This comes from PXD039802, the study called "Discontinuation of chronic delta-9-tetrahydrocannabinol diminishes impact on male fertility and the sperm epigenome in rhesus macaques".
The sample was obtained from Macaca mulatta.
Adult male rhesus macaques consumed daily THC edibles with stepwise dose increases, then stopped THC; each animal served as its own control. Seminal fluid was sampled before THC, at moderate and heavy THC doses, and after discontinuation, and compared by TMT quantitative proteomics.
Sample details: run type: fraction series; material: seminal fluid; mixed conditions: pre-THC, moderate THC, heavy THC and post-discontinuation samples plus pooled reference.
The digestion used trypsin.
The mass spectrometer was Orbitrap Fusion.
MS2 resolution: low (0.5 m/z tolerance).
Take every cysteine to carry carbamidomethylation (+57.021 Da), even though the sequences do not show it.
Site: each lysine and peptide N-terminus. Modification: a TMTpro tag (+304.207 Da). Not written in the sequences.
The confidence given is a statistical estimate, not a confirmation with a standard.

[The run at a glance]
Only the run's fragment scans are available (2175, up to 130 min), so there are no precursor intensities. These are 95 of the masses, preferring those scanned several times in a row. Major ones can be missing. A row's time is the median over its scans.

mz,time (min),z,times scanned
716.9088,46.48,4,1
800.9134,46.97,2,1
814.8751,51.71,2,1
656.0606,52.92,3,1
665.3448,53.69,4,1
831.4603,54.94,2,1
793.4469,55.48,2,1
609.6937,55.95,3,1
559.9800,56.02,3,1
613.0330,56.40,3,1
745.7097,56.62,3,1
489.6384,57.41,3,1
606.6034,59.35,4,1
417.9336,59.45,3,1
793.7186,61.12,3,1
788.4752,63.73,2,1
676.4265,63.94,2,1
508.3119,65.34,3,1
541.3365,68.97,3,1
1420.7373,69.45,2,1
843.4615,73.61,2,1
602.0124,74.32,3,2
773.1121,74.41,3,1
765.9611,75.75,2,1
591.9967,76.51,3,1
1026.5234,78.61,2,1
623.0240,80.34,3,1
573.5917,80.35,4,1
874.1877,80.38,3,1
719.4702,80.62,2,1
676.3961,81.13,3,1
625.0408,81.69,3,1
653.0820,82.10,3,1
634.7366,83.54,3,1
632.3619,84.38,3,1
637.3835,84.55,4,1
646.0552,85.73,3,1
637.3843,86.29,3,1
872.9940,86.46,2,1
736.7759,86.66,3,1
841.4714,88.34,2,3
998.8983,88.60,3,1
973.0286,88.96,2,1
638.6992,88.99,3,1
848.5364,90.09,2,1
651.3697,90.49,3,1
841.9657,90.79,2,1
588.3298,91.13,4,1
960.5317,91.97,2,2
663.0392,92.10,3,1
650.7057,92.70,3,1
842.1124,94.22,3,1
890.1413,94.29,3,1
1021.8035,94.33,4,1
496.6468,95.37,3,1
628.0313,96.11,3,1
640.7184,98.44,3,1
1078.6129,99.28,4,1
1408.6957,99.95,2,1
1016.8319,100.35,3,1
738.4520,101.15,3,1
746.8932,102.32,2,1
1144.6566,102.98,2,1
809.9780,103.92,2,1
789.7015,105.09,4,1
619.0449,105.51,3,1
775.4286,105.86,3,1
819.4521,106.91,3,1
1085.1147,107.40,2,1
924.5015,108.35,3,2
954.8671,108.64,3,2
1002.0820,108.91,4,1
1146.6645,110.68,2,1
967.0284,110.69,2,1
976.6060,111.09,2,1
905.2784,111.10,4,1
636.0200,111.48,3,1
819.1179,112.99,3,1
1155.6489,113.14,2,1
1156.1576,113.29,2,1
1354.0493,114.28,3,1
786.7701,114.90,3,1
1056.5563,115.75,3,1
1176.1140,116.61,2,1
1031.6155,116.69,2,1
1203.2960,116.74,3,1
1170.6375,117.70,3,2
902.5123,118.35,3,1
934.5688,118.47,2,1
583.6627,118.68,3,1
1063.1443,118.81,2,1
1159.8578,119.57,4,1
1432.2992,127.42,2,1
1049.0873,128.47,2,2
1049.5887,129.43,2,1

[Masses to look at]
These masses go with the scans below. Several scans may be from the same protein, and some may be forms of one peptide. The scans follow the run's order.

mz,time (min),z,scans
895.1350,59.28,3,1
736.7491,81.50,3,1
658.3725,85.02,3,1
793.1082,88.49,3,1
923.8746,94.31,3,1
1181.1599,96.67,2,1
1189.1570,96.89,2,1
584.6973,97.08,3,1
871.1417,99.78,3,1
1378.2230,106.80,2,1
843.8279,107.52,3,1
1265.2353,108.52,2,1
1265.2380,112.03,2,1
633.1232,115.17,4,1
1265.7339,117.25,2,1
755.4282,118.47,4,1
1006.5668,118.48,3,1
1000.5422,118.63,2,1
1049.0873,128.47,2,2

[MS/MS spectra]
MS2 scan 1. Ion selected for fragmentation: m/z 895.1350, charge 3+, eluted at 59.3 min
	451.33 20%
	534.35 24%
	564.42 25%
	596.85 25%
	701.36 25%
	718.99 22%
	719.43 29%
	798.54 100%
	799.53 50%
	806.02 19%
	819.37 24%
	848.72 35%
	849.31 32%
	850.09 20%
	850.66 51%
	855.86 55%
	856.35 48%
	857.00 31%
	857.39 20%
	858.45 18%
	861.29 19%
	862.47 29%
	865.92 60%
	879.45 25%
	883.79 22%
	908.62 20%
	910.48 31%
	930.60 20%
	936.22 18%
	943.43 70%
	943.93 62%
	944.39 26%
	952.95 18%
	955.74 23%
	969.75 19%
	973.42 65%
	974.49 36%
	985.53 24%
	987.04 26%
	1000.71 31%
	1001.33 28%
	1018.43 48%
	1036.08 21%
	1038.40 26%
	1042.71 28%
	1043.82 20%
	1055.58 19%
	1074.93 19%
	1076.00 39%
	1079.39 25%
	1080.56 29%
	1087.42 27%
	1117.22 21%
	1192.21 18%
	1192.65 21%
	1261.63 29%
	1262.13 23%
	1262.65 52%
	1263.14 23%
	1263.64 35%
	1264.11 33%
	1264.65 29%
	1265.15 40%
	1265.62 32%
Proposed sequence: TQPNLDNCPFHEQPHLK
Estimated probability: 99%
Peak annotations: 451.33: y1, 534.35: b2, 564.42: y2, 596.85: y7^2, 701.36: y3, 718.99: y9^2, 798.54: y4, 799.53: y4+i, 806.02: b11-H2O^2, 855.86: y11^2, 879.45: b12^2, 908.62: y5-H2O, 943.43: b13^2, 973.42: b6, 974.49: b6+i, 1055.58: y6, 1076.00: y15^2, 1087.42: b7, 1117.22: b16^2, 1192.65: y7

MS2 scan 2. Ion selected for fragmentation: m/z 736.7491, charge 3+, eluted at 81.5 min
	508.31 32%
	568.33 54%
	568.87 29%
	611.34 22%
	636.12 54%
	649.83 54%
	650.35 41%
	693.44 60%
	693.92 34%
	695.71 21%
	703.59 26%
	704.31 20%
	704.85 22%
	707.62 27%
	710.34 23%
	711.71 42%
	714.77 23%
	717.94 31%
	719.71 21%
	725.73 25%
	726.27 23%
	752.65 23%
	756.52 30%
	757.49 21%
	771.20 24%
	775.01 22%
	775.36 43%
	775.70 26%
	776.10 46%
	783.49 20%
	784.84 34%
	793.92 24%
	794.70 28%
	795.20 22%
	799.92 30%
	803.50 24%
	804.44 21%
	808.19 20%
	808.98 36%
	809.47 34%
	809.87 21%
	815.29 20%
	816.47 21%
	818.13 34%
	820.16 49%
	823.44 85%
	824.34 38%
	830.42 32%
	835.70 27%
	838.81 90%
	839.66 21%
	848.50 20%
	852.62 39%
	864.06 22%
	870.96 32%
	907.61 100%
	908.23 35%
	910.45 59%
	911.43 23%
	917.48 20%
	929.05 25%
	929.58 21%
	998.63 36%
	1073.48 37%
Proposed sequence: SIIPAIVHYSPDCK
Estimated probability: 99%
Peak annotations: 568.33: b8^2, 611.34: y2, 649.83: b9^2, 693.44: b10^2, 711.71: y9^2, 726.27: y3, 799.92: b12^2, 823.44: y4, 824.34: y4+i, 852.62: y12^2, 910.45: y5, 911.43: y5+i, 998.63: b7, 1073.48: y6

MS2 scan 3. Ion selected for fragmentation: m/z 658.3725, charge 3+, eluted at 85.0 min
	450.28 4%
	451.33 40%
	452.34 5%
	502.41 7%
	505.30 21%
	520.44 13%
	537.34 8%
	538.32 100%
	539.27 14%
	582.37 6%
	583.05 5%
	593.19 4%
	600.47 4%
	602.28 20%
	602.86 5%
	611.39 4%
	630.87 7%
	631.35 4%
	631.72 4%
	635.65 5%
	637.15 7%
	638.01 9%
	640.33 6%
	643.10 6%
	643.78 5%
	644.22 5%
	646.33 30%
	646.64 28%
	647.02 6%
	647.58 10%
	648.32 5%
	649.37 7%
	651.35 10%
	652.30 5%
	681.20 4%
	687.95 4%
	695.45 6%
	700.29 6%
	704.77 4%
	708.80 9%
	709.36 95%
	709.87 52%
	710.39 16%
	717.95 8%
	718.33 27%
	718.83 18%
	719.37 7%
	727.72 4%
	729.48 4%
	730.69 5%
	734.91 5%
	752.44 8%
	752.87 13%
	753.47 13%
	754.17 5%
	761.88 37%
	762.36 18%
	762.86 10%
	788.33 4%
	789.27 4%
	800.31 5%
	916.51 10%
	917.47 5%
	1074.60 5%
Proposed sequence: TVPWQGTM[+15.9949]TLSK
Estimated probability: 99%
Peak annotations: 451.33: y1, 452.34: y1+i, 505.30: b2, 520.44: y7-H2O^2 or y2-H2O, 538.32: y2, 539.27: y2+i, 602.28: b3 or b8-H2O^2, 651.35: y3, 652.30: y3+i, 709.36: b10-H2O^2, 718.33: b10^2, 734.91: y10^2, 752.44: y4, 752.87: b11-H2O^2, 761.88: b11^2, 788.33: b4, 916.51: b5, 917.47: b5+i, 1074.60: b7

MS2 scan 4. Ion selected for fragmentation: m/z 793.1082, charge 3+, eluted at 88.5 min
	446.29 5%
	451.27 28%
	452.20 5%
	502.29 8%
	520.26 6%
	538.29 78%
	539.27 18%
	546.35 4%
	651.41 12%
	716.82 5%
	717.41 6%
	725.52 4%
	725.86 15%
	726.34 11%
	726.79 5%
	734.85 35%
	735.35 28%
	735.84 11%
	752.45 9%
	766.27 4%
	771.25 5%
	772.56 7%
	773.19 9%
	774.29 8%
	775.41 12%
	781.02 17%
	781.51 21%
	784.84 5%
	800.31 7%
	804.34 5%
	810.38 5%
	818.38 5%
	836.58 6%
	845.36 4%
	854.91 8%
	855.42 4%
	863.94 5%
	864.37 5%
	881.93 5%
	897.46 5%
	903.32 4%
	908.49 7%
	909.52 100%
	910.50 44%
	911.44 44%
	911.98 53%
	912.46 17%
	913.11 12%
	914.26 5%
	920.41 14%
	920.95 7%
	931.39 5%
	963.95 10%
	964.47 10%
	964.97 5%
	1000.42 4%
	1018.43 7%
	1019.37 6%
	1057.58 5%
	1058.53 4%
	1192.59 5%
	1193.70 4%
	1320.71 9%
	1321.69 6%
Compared with scan 3, this peptide measures about 404.21 Da heavier. The peaks in common include that scan's y1, y2, y3, y4 and y10^2. Moved by the same mass, divided by the ion's charge: that scan's b2 to 909.52 (b5 here), b4 to 1192.59 (b7 here), b5 to 1320.71 (b8 here), b10^2 to 920.41 (b13^2 here).
Proposed sequence: QIYTVPWQGTM[+15.9949]TLSK
Estimated probability: 99%
Peak annotations: 451.27: y1, 452.20: y1+i, 538.29: y2, 539.27: y2+i, 546.35: b2, 651.41: y3, 725.86: y10-H2O^2, 734.85: y10^2, 752.45: y4, 775.41: y11-H2O^2, 804.34: b11-H2O^2, 810.38: b4, 854.91: b12-H2O^2, 863.94: b12^2, 909.52: b5, 910.50: b5+i, 911.98: b13-H2O^2, 920.41: b13^2, 963.95: b14^2 or y14-H2O^2, 1057.58: y7, 1058.53: y7+i, 1192.59: b7, 1193.70: b7+i, 1320.71: b8, 1321.69: b8+i

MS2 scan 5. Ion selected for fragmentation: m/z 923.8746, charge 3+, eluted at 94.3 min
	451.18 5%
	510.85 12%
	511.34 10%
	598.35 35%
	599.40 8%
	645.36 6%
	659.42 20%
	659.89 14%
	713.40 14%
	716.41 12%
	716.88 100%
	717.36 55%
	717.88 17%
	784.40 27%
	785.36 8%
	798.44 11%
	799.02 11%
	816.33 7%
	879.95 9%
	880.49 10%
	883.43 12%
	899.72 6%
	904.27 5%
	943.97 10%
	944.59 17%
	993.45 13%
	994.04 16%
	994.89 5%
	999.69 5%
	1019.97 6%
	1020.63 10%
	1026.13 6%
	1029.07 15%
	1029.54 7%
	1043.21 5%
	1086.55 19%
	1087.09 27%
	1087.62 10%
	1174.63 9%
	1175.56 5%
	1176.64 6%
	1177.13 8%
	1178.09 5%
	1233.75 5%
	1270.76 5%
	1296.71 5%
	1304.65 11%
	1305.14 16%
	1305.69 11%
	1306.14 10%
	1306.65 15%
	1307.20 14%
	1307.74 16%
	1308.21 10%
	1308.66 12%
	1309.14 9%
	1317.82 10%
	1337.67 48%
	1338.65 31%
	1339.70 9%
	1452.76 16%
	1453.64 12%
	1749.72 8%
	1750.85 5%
Proposed sequence: LGIKPSIN[+0.9840]YYQVADFK
Estimated probability: 90%
Peak annotations: 451.18: y1, 510.85: b4^2, 598.35: y2, 599.40: y2+i, 659.42: b7^2, 713.40: y3, 716.88: b8^2, 784.40: y4, 785.36: y4+i, 798.44: b9^2, 880.49: b10^2, 883.43: y5, 943.97: b11^2, 994.04: b12^2, 1019.97: b13-H2O^2, 1020.63: b4, 1029.07: b13^2, 1087.09: b14^2, 1174.63: y7, 1175.56: y7+i, 1177.13: y15^2, 1317.82: b7, 1337.67: y8, 1338.65: y8+i, 1452.76: y9, 1453.64: y9+i, 1749.72: y12, 1750.85: y12+i

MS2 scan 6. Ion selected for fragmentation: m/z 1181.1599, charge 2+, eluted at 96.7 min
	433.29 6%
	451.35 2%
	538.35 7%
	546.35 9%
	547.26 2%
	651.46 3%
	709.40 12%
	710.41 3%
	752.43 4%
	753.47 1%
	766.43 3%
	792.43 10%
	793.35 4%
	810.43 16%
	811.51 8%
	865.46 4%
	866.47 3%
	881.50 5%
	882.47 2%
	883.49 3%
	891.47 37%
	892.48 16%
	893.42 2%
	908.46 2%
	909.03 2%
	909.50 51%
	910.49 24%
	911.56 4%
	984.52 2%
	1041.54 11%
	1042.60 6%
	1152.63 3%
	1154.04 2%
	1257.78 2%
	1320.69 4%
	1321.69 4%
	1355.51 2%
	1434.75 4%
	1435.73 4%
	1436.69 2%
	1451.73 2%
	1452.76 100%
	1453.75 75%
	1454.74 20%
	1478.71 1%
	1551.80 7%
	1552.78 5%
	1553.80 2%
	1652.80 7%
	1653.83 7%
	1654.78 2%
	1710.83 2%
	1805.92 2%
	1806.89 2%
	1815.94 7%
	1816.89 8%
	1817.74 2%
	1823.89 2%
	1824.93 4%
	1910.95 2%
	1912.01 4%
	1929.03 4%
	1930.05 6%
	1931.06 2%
Against scan 4, this peptide measures about 16.00 Da lighter. Recurring here: that scan's b2, b4, b5, b8, y1, y2, y3 and y4. Shifted by that mass: that scan's y7 to 1041.54.
Proposed sequence: QIYTVPWQGTMTLSK
Estimated probability: 99%
Peak annotations: 451.35: y1, 538.35: y2, 546.35: b2, 547.26: b2+i, 651.46: y3, 709.40: b3, 710.41: b3+i, 752.43: y4, 753.47: y4+i, 792.43: b4-H2O, 810.43: b4, 811.51: b4+i, 865.46: y5-H2O, 881.50: a5, 883.49: y5, 891.47: b5-H2O, 908.46: y13^2, 909.50: b5, 910.49: b5+i, 984.52: y6, 1041.54: y7, 1042.60: y7+i, 1152.63: y8-NH3, 1320.69: b8, 1321.69: b8+i, 1434.75: y10-H2O, 1452.76: y10, 1453.75: y10+i, 1478.71: b10, 1551.80: y11, 1552.78: y11+i, 1652.80: y12, 1653.83: y12+i, 1710.83: b12, 1805.92: b13-H2O, 1815.94: y13, 1816.89: y13+i, 1823.89: b13, 1910.95: b14, 1912.01: y14-NH3, 1929.03: y14, 1930.05: y14+i

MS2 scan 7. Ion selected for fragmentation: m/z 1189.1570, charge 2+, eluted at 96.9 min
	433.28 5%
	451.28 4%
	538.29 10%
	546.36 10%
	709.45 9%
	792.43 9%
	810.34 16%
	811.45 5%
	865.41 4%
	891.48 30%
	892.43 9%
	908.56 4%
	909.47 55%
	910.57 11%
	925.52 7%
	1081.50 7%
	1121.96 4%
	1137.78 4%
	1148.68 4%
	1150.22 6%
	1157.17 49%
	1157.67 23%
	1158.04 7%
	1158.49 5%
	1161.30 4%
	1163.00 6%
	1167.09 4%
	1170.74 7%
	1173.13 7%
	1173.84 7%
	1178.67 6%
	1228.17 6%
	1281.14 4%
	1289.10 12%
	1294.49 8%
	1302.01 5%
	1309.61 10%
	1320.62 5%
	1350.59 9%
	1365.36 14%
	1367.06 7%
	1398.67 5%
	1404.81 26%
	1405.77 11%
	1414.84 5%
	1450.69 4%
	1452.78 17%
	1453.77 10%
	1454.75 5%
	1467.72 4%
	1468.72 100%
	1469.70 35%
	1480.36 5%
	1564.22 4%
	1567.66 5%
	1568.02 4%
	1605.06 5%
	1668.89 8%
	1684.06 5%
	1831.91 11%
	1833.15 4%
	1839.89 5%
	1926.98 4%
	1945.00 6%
Same neutral mass as scan 4, at another charge, but 8 min later. Recurring here: that scan's b2, b4, b5, b8, y1 and y2.
Proposed sequence: QIYTVPWQGTM[+15.9949]TLSK
Estimated probability: 99%
Peak annotations: 451.28: y1, 538.29: y2, 546.36: b2, 709.45: b3, 792.43: b4-H2O, 810.34: b4, 811.45: b4+i, 891.48: b5-H2O, 909.47: b5, 910.57: b5+i, 1320.62: b8, 1450.69: y10-H2O, 1468.72: y10, 1469.70: y10+i, 1567.66: y11, 1668.89: y12, 1831.91: y13, 1839.89: b13, 1945.00: y14

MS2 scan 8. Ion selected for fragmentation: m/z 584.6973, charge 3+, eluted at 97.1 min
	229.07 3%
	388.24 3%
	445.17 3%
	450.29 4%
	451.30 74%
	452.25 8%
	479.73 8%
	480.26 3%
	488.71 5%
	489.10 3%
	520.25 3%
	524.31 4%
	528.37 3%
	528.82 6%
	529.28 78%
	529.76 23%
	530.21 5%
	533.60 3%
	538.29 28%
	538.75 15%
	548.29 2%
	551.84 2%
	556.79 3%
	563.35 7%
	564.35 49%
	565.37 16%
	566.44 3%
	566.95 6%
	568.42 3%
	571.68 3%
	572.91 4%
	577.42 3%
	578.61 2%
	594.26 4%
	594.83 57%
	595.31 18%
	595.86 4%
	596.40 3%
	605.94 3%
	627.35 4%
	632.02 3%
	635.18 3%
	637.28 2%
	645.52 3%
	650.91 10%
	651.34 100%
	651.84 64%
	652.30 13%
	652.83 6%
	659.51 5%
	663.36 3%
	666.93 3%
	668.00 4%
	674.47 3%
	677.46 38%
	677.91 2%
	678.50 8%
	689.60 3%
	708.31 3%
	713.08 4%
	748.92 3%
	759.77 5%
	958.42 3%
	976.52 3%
Proposed sequence: ELDLNSVLLK
Estimated probability: 99%
Peak annotations: 451.30: y1, 452.25: y1+i, 479.73: b6-H2O^2, 529.28: b7-H2O^2 or b2-H2O, 538.29: b7^2, 564.35: y2, 565.37: y2+i, 594.83: b8^2, 650.91: y9-H2O^2, 651.34: b9^2, 677.46: y3, 976.52: b6

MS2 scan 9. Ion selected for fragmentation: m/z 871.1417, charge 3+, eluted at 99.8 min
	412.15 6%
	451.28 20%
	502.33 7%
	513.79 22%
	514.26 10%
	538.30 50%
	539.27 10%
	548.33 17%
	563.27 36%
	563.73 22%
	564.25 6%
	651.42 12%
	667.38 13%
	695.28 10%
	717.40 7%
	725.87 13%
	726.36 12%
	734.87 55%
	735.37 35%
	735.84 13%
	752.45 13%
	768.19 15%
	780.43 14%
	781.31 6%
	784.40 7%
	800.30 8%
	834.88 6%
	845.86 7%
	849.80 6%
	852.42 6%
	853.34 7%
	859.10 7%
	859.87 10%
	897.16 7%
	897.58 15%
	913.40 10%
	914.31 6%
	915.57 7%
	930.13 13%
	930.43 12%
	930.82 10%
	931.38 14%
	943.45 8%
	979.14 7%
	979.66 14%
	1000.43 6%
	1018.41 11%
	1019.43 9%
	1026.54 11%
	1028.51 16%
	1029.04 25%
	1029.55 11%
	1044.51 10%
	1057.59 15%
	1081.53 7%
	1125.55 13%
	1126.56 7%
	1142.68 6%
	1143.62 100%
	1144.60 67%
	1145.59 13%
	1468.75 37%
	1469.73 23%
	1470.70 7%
Against scan 4, this peptide measures about 234.10 Da heavier. Shared peaks include that scan's y1, y2, y3, y4, y7 and y10^2. Moved by the same mass: scan 4's b2 to 780.43 (b4 here), b4 to 1044.51 (b6 here), b5 to 1143.62 (b7 here).
Proposed sequence: SFQIYTVPWQGTM[+15.9949]TLSK
Estimated probability: 99%
Peak annotations: 451.28: y1, 538.30: y2, 651.42: y3, 667.38: b3, 725.87: y10-H2O^2, 734.87: y10^2, 752.45: y4, 780.43: b4, 781.31: b4+i, 784.40: y11^2, 834.88: y12^2, 915.57: a5, 930.43: b13^2, 943.45: b5, 1000.43: y6, 1026.54: b6-H2O, 1044.51: b6, 1057.59: y7, 1081.53: b16^2, 1125.55: b7-H2O, 1143.62: b7, 1144.60: b7+i, 1468.75: y10, 1469.73: y10+i

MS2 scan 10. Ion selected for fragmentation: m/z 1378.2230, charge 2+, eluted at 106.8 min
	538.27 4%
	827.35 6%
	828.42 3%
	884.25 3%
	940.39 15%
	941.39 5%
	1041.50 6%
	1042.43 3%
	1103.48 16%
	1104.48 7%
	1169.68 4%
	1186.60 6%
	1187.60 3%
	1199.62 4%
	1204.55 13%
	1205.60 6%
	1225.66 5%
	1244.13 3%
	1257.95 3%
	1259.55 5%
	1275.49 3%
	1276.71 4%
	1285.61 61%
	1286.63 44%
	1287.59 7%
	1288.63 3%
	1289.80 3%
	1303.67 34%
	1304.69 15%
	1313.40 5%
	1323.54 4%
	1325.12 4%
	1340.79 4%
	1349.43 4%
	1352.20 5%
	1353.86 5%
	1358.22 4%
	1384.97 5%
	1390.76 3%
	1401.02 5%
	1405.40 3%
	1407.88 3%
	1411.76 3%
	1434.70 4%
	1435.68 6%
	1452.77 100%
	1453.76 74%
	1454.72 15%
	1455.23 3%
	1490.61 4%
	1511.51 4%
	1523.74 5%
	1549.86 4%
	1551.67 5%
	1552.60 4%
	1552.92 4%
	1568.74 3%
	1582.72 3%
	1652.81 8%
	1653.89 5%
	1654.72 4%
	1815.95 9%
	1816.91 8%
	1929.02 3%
Against scan 6, the neutral mass is about 394.13 Da heavier. The peaks in common include that scan's y2, y7, y10, y12, y13 and y14. Moved by the same mass: scan 6's b2 to 940.39 (b5 here), b3 to 1103.48 (b6 here), b4 to 1204.55 (b7 here), b5 to 1303.67 (b8 here).
Proposed sequence: CSFQIYTVPWQGTMTLSK
Estimated probability: 99%
Peak annotations: 538.27: y2, 827.35: b4, 828.42: b4+i, 940.39: b5, 941.39: b5+i, 1041.50: y7, 1042.43: y7+i, 1103.48: b6, 1104.48: b6+i, 1169.68: y8, 1186.60: b7-H2O, 1204.55: b7, 1205.60: b7+i, 1285.61: b8-H2O, 1286.63: b8-H2O+i, 1303.67: b8, 1304.69: b8+i, 1434.70: y10-H2O, 1435.68: y10-NH3, 1452.77: y10, 1453.76: y10+i, 1568.74: b10-H2O, 1652.81: y12, 1653.89: y12+i, 1815.95: y13, 1816.91: y13+i, 1929.02: y14

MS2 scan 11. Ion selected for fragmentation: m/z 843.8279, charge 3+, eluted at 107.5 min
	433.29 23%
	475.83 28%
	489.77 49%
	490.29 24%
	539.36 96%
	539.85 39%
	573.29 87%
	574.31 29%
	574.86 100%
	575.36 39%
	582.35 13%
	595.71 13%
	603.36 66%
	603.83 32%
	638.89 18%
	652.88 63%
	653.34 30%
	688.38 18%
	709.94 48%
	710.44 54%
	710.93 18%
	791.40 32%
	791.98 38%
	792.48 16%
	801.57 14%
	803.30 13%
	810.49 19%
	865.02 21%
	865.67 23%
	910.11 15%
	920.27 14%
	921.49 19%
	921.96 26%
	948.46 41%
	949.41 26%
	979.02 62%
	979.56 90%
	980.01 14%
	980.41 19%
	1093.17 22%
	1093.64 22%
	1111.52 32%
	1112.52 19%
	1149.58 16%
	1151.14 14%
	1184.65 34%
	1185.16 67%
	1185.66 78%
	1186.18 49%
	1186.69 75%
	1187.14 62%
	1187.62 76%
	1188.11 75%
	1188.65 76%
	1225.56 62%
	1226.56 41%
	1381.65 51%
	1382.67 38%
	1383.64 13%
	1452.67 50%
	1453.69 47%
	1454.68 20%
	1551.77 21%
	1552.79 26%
Proposed sequence: KQIVAGVNYFLDVELGR
Estimated probability: 99%
Peak annotations: 433.29: b2^2, 489.77: b3^2, 539.36: b4^2, 573.29: y5, 574.31: y5+i, 574.86: b5^2, 603.36: b6^2, 652.88: b7^2, 688.38: y6, 710.44: b8^2, 791.98: b9^2, 865.02: b10^2, 921.96: b11^2, 948.46: y8, 949.41: y8+i, 979.56: b12^2, 1093.17: b14^2, 1111.52: y9, 1112.52: y9+i, 1149.58: b15^2, 1225.56: y10, 1226.56: y10+i, 1381.65: y12, 1382.67: y12+i, 1452.67: y13, 1453.69: y13+i, 1551.77: y14

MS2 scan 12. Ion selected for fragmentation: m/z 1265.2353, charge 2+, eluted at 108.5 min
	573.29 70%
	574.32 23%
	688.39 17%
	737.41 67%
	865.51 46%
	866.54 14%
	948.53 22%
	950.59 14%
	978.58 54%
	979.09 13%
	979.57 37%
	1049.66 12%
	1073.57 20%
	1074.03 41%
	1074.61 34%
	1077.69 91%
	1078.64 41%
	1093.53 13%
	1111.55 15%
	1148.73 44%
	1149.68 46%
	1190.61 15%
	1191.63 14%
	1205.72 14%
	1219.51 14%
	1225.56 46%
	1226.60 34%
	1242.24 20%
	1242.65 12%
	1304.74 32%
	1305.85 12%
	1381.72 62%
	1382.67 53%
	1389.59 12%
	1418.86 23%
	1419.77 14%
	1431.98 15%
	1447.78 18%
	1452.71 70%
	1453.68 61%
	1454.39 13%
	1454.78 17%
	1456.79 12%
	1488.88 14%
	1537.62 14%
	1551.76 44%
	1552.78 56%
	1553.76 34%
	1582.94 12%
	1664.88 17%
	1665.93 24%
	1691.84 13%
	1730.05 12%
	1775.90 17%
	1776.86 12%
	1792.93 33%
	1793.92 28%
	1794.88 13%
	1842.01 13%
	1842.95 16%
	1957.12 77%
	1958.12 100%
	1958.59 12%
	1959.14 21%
The same neutral mass as scan 11, at another charge. Shared peaks include that scan's y5, y6, y8, y9, y10, y12, y13 and y14.
Proposed sequence: KQIVAGVNYFLDVELGR
Estimated probability: 99%
Peak annotations: 573.29: y5, 574.32: y5+i, 688.39: y6, 737.41: b1, 865.51: b2, 866.54: b2+i, 948.53: y8, 950.59: a3, 978.58: b3, 979.09: b12^2, 1049.66: a4, 1077.69: b4, 1078.64: b4+i, 1093.53: y9-H2O, 1111.55: y9, 1148.73: b5, 1149.68: b15^2, 1205.72: b6, 1225.56: y10, 1226.60: y10+i, 1304.74: b7, 1305.85: b7+i, 1381.72: y12, 1382.67: y12+i, 1418.86: b8, 1419.77: b8+i, 1452.71: y13, 1453.68: y13+i, 1551.76: y14, 1664.88: y15, 1775.90: y16-NH3, 1776.86: y16-NH3+i, 1792.93: y16, 1793.92: y16+i, 1842.01: b11, 1842.95: b11+i, 1957.12: b12, 1958.12: b12+i

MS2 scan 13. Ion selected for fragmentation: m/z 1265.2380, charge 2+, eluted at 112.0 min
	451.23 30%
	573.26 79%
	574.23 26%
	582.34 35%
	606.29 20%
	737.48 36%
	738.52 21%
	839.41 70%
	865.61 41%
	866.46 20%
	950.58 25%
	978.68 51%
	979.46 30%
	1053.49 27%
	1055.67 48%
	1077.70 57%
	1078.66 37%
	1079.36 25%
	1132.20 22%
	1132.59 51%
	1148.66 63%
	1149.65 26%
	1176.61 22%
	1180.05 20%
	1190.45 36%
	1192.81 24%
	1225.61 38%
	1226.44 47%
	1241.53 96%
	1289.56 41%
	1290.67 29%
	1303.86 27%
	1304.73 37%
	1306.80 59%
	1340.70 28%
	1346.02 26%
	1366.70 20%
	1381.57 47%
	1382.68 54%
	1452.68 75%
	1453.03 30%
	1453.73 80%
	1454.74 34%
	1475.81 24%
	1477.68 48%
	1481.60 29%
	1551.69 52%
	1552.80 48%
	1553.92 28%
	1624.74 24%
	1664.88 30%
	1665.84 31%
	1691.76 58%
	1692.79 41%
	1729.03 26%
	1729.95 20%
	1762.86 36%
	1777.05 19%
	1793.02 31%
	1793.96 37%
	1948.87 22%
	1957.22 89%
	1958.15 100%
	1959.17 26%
The same neutral mass as scan 11, in a different charge state, but 5 min later. Shared peaks include scan 11's y5, y10, y12, y13 and y14.
Proposed sequence: KQIVAGVNYFLDVELGR
Estimated probability: 99%
Peak annotations: 573.26: y5, 574.23: y5+i, 737.48: b1, 738.52: b1+i, 865.61: b2, 866.46: b2+i, 950.58: a3, 978.68: b3, 1077.70: b4, 1078.66: b4+i, 1148.66: b5, 1149.65: b5+i, 1225.61: y10, 1304.73: b7, 1381.57: y12, 1452.68: y13, 1551.69: y14, 1552.80: y14+i, 1664.88: y15, 1665.84: y15+i, 1729.03: b10, 1729.95: b10+i, 1793.02: y16, 1793.96: y16+i, 1957.22: b12, 1958.15: b12+i

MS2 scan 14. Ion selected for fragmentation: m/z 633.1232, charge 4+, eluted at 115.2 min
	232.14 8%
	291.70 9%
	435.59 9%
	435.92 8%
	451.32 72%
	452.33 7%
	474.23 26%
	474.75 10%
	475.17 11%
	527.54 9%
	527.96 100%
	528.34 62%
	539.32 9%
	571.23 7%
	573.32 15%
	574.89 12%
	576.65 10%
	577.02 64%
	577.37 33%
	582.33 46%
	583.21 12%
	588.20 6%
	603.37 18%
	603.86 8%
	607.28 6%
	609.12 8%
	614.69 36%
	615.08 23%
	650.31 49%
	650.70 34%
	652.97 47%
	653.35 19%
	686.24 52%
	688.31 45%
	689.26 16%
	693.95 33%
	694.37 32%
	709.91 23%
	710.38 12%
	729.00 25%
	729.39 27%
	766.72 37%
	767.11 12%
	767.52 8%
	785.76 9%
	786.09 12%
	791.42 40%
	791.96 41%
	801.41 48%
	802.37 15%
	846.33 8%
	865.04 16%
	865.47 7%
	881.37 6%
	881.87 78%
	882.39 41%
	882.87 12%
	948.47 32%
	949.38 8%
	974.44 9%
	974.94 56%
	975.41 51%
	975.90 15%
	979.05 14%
Same neutral mass as scan 11, at another charge, but 8 min later. Shared peaks include scan 11's b5^2, b6^2, b7^2, b9^2, b10^2, y5, y6 and y8.
Proposed sequence: KQIVAGVNYFLDVELGR
Estimated probability: 99%
Peak annotations: 232.14: y2, 474.23: y4, 474.75: y8^2, 539.32: b4^2, 573.32: y5, 574.89: b5^2, 603.37: b6^2, 652.97: b7^2, 688.31: y6, 689.26: y6+i, 709.91: b8^2, 791.96: b9^2, 801.41: y7, 802.37: y7+i, 865.04: b10^2, 865.47: b2, 948.47: y8, 949.38: y8+i, 979.05: b12^2

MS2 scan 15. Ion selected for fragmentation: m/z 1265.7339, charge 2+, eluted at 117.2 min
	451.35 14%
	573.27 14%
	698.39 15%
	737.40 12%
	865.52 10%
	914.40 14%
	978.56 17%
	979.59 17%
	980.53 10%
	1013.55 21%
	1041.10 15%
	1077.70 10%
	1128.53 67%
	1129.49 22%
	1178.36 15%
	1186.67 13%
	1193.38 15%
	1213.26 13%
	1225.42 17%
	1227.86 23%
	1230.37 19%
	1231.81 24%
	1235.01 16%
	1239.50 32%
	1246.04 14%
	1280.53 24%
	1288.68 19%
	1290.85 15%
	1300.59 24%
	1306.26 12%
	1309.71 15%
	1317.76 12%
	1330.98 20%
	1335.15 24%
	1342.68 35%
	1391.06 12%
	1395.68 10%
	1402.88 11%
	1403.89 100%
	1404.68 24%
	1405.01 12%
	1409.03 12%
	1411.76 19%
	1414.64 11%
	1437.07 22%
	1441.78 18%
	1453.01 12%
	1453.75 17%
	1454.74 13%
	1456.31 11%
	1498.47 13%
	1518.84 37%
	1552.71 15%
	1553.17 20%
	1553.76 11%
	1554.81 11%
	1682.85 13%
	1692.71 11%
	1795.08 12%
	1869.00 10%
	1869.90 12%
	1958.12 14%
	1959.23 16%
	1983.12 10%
Proposed sequence: unassigned

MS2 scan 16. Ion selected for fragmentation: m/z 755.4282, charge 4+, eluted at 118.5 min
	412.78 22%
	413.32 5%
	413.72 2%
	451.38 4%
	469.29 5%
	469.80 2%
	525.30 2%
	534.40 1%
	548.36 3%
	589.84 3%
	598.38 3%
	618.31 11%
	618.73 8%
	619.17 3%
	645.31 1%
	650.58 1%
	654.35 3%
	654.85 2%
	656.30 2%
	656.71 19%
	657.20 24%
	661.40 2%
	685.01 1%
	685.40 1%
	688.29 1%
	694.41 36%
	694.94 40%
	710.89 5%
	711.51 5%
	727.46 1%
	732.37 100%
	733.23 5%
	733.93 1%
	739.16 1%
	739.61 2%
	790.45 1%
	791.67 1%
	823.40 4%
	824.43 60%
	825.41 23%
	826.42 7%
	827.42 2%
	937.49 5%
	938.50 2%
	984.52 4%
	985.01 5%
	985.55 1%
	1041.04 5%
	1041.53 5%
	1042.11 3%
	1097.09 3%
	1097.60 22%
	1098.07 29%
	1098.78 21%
Proposed sequence: SWPFNLEEIKDLLPEM[+15.9949]K at M+1
Estimated probability: 99%
Peak annotations: 412.78: y4^2, 451.38: y1, 598.38: y2, 654.35: b8^2, 657.20: y11^3 or b3-H2O, 694.94: y12^3, 710.89: b9^2, 824.43: y4, 825.41: y4+i, 937.49: y5, 938.50: y5+i, 984.52: b11^2, 1041.04: b12^2, 1098.07: b13^2

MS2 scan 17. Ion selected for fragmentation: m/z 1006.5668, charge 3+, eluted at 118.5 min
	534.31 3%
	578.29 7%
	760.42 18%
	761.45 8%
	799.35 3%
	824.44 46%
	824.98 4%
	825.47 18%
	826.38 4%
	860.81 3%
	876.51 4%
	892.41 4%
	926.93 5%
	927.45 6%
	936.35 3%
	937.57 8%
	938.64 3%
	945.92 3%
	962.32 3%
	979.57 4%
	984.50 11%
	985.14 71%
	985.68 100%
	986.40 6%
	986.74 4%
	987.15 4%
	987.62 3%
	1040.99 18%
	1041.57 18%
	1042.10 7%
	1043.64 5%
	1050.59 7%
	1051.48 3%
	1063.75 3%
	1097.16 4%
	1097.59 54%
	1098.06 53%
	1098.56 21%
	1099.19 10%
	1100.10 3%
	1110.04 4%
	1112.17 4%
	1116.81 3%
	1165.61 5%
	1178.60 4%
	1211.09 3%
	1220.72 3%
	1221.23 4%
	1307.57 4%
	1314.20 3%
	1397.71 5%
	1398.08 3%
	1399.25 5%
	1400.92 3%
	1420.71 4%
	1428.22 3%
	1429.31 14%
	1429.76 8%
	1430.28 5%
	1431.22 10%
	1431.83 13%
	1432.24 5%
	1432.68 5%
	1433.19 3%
Proposed sequence: SWPFNLEEIKDLLPEM[+15.9949]K
Estimated probability: 99%
Peak annotations: 578.29: b2, 824.44: y4, 936.35: b5, 937.57: y5, 938.64: y5+i, 984.50: b11^2, 985.14: y11^2, 1040.99: b12^2, 1050.59: y6, 1051.48: y6+i, 1097.59: b13^2, 1165.61: y7, 1178.60: b7, 1220.72: y15^2, 1307.57: b8, 1420.71: b9

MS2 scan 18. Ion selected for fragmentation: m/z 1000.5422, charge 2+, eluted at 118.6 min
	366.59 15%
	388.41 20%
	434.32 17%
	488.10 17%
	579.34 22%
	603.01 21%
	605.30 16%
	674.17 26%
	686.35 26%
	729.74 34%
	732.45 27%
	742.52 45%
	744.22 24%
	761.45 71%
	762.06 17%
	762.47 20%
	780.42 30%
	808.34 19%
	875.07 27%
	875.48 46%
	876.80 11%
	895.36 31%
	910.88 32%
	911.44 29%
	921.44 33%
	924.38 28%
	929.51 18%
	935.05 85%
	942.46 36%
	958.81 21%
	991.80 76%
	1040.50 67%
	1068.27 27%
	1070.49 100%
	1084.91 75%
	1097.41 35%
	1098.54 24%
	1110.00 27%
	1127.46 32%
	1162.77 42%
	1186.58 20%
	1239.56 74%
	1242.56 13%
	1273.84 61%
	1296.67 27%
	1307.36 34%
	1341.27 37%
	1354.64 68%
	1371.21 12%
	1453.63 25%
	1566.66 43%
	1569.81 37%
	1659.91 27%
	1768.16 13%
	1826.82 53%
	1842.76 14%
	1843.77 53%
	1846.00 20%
Proposed sequence: ELVDYFLNVATAQGR
Estimated probability: 99%
Peak annotations: 434.32: b1, 761.45: b4, 911.44: y9-H2O, 924.38: b5, 929.51: y9, 991.80: p-H2O^2, 1239.56: y11, 1354.64: y12, 1453.63: y13, 1566.66: y14, 1569.81: b11

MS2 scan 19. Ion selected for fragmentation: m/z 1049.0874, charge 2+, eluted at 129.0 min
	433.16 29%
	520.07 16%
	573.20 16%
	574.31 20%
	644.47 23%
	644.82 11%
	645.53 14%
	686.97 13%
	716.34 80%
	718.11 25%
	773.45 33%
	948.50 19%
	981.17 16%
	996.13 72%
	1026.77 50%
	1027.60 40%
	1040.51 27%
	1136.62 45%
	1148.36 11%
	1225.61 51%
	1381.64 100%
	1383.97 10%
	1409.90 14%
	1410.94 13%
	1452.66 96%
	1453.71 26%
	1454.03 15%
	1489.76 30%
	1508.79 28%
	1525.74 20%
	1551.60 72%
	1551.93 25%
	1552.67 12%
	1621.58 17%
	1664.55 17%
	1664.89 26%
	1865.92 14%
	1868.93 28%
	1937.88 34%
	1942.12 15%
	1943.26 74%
Relative to scan 12, this peptide measures about 432.30 Da lighter. The peaks in common include scan 12's y5, y8, y10, y12, y13, y14 and y15. Moved by the same mass: that scan's b2 to 433.16 (b1 here), b5 to 716.34 (b4 here), b6 to 773.45 (b5 here), b11 to 1409.90 (b10 here).
Proposed sequence: QIVAGVNYFLDVELGR
Estimated probability: 99%
Peak annotations: 433.16: b1, 573.20: y5, 716.34: b4, 773.45: b5, 948.50: y8, 1225.61: y10, 1381.64: y12, 1409.90: b10, 1410.94: b10+i, 1452.66: y13, 1453.71: y13+i, 1551.60: y14, 1664.89: y15, 1865.92: b14

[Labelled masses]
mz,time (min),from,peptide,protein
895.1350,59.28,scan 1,TQPNLDNCPFHEQPHLK,CST3
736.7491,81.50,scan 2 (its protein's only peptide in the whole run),SIIPAIVHYSPDCK,LDHC (rests on one peptide)
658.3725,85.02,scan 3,TVPWQGTM[+15.9949]TLSK,CST3
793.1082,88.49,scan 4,QIYTVPWQGTM[+15.9949]TLSK,CST3
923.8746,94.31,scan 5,LGIKPSIN[+0.9840]YYQVADFK,RNASET2
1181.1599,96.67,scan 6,QIYTVPWQGTMTLSK,CST3
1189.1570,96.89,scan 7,QIYTVPWQGTM[+15.9949]TLSK,CST3
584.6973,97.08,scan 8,ELDLNSVLLK,RNASET2
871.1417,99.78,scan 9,SFQIYTVPWQGTM[+15.9949]TLSK,CST3
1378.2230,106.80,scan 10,CSFQIYTVPWQGTMTLSK,CST3
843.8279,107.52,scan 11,KQIVAGVNYFLDVELGR,CST3
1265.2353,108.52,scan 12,KQIVAGVNYFLDVELGR,CST3
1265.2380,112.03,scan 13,KQIVAGVNYFLDVELGR,CST3
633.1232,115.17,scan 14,KQIVAGVNYFLDVELGR,CST3
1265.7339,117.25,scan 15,not assigned,-
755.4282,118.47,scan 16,SWPFNLEEIKDLLPEM[+15.9949]K at M+1,RNASET2
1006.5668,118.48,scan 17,SWPFNLEEIKDLLPEM[+15.9949]K,RNASET2
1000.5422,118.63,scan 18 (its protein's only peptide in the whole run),ELVDYFLNVATAQGR,WDR83OS (rests on one peptide)
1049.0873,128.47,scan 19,QIVAGVNYFLDVELGR,CST3

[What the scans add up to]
- Scans 1, 3, 4, 6, 7, 9, 10, 11, 12, 13, 14 and 19: 7 peptides of Cystatin-C (CST3, O19092). These scans cover residues 80-96, 102-118 and 123-140 of its 146 residues.
- Scans 5, 8, 16 and 17: 3 peptides of Ribonuclease T2 (RNASET2, F7ASF6). These scans cover residues 78-94 and 144-169 of its 256 residues.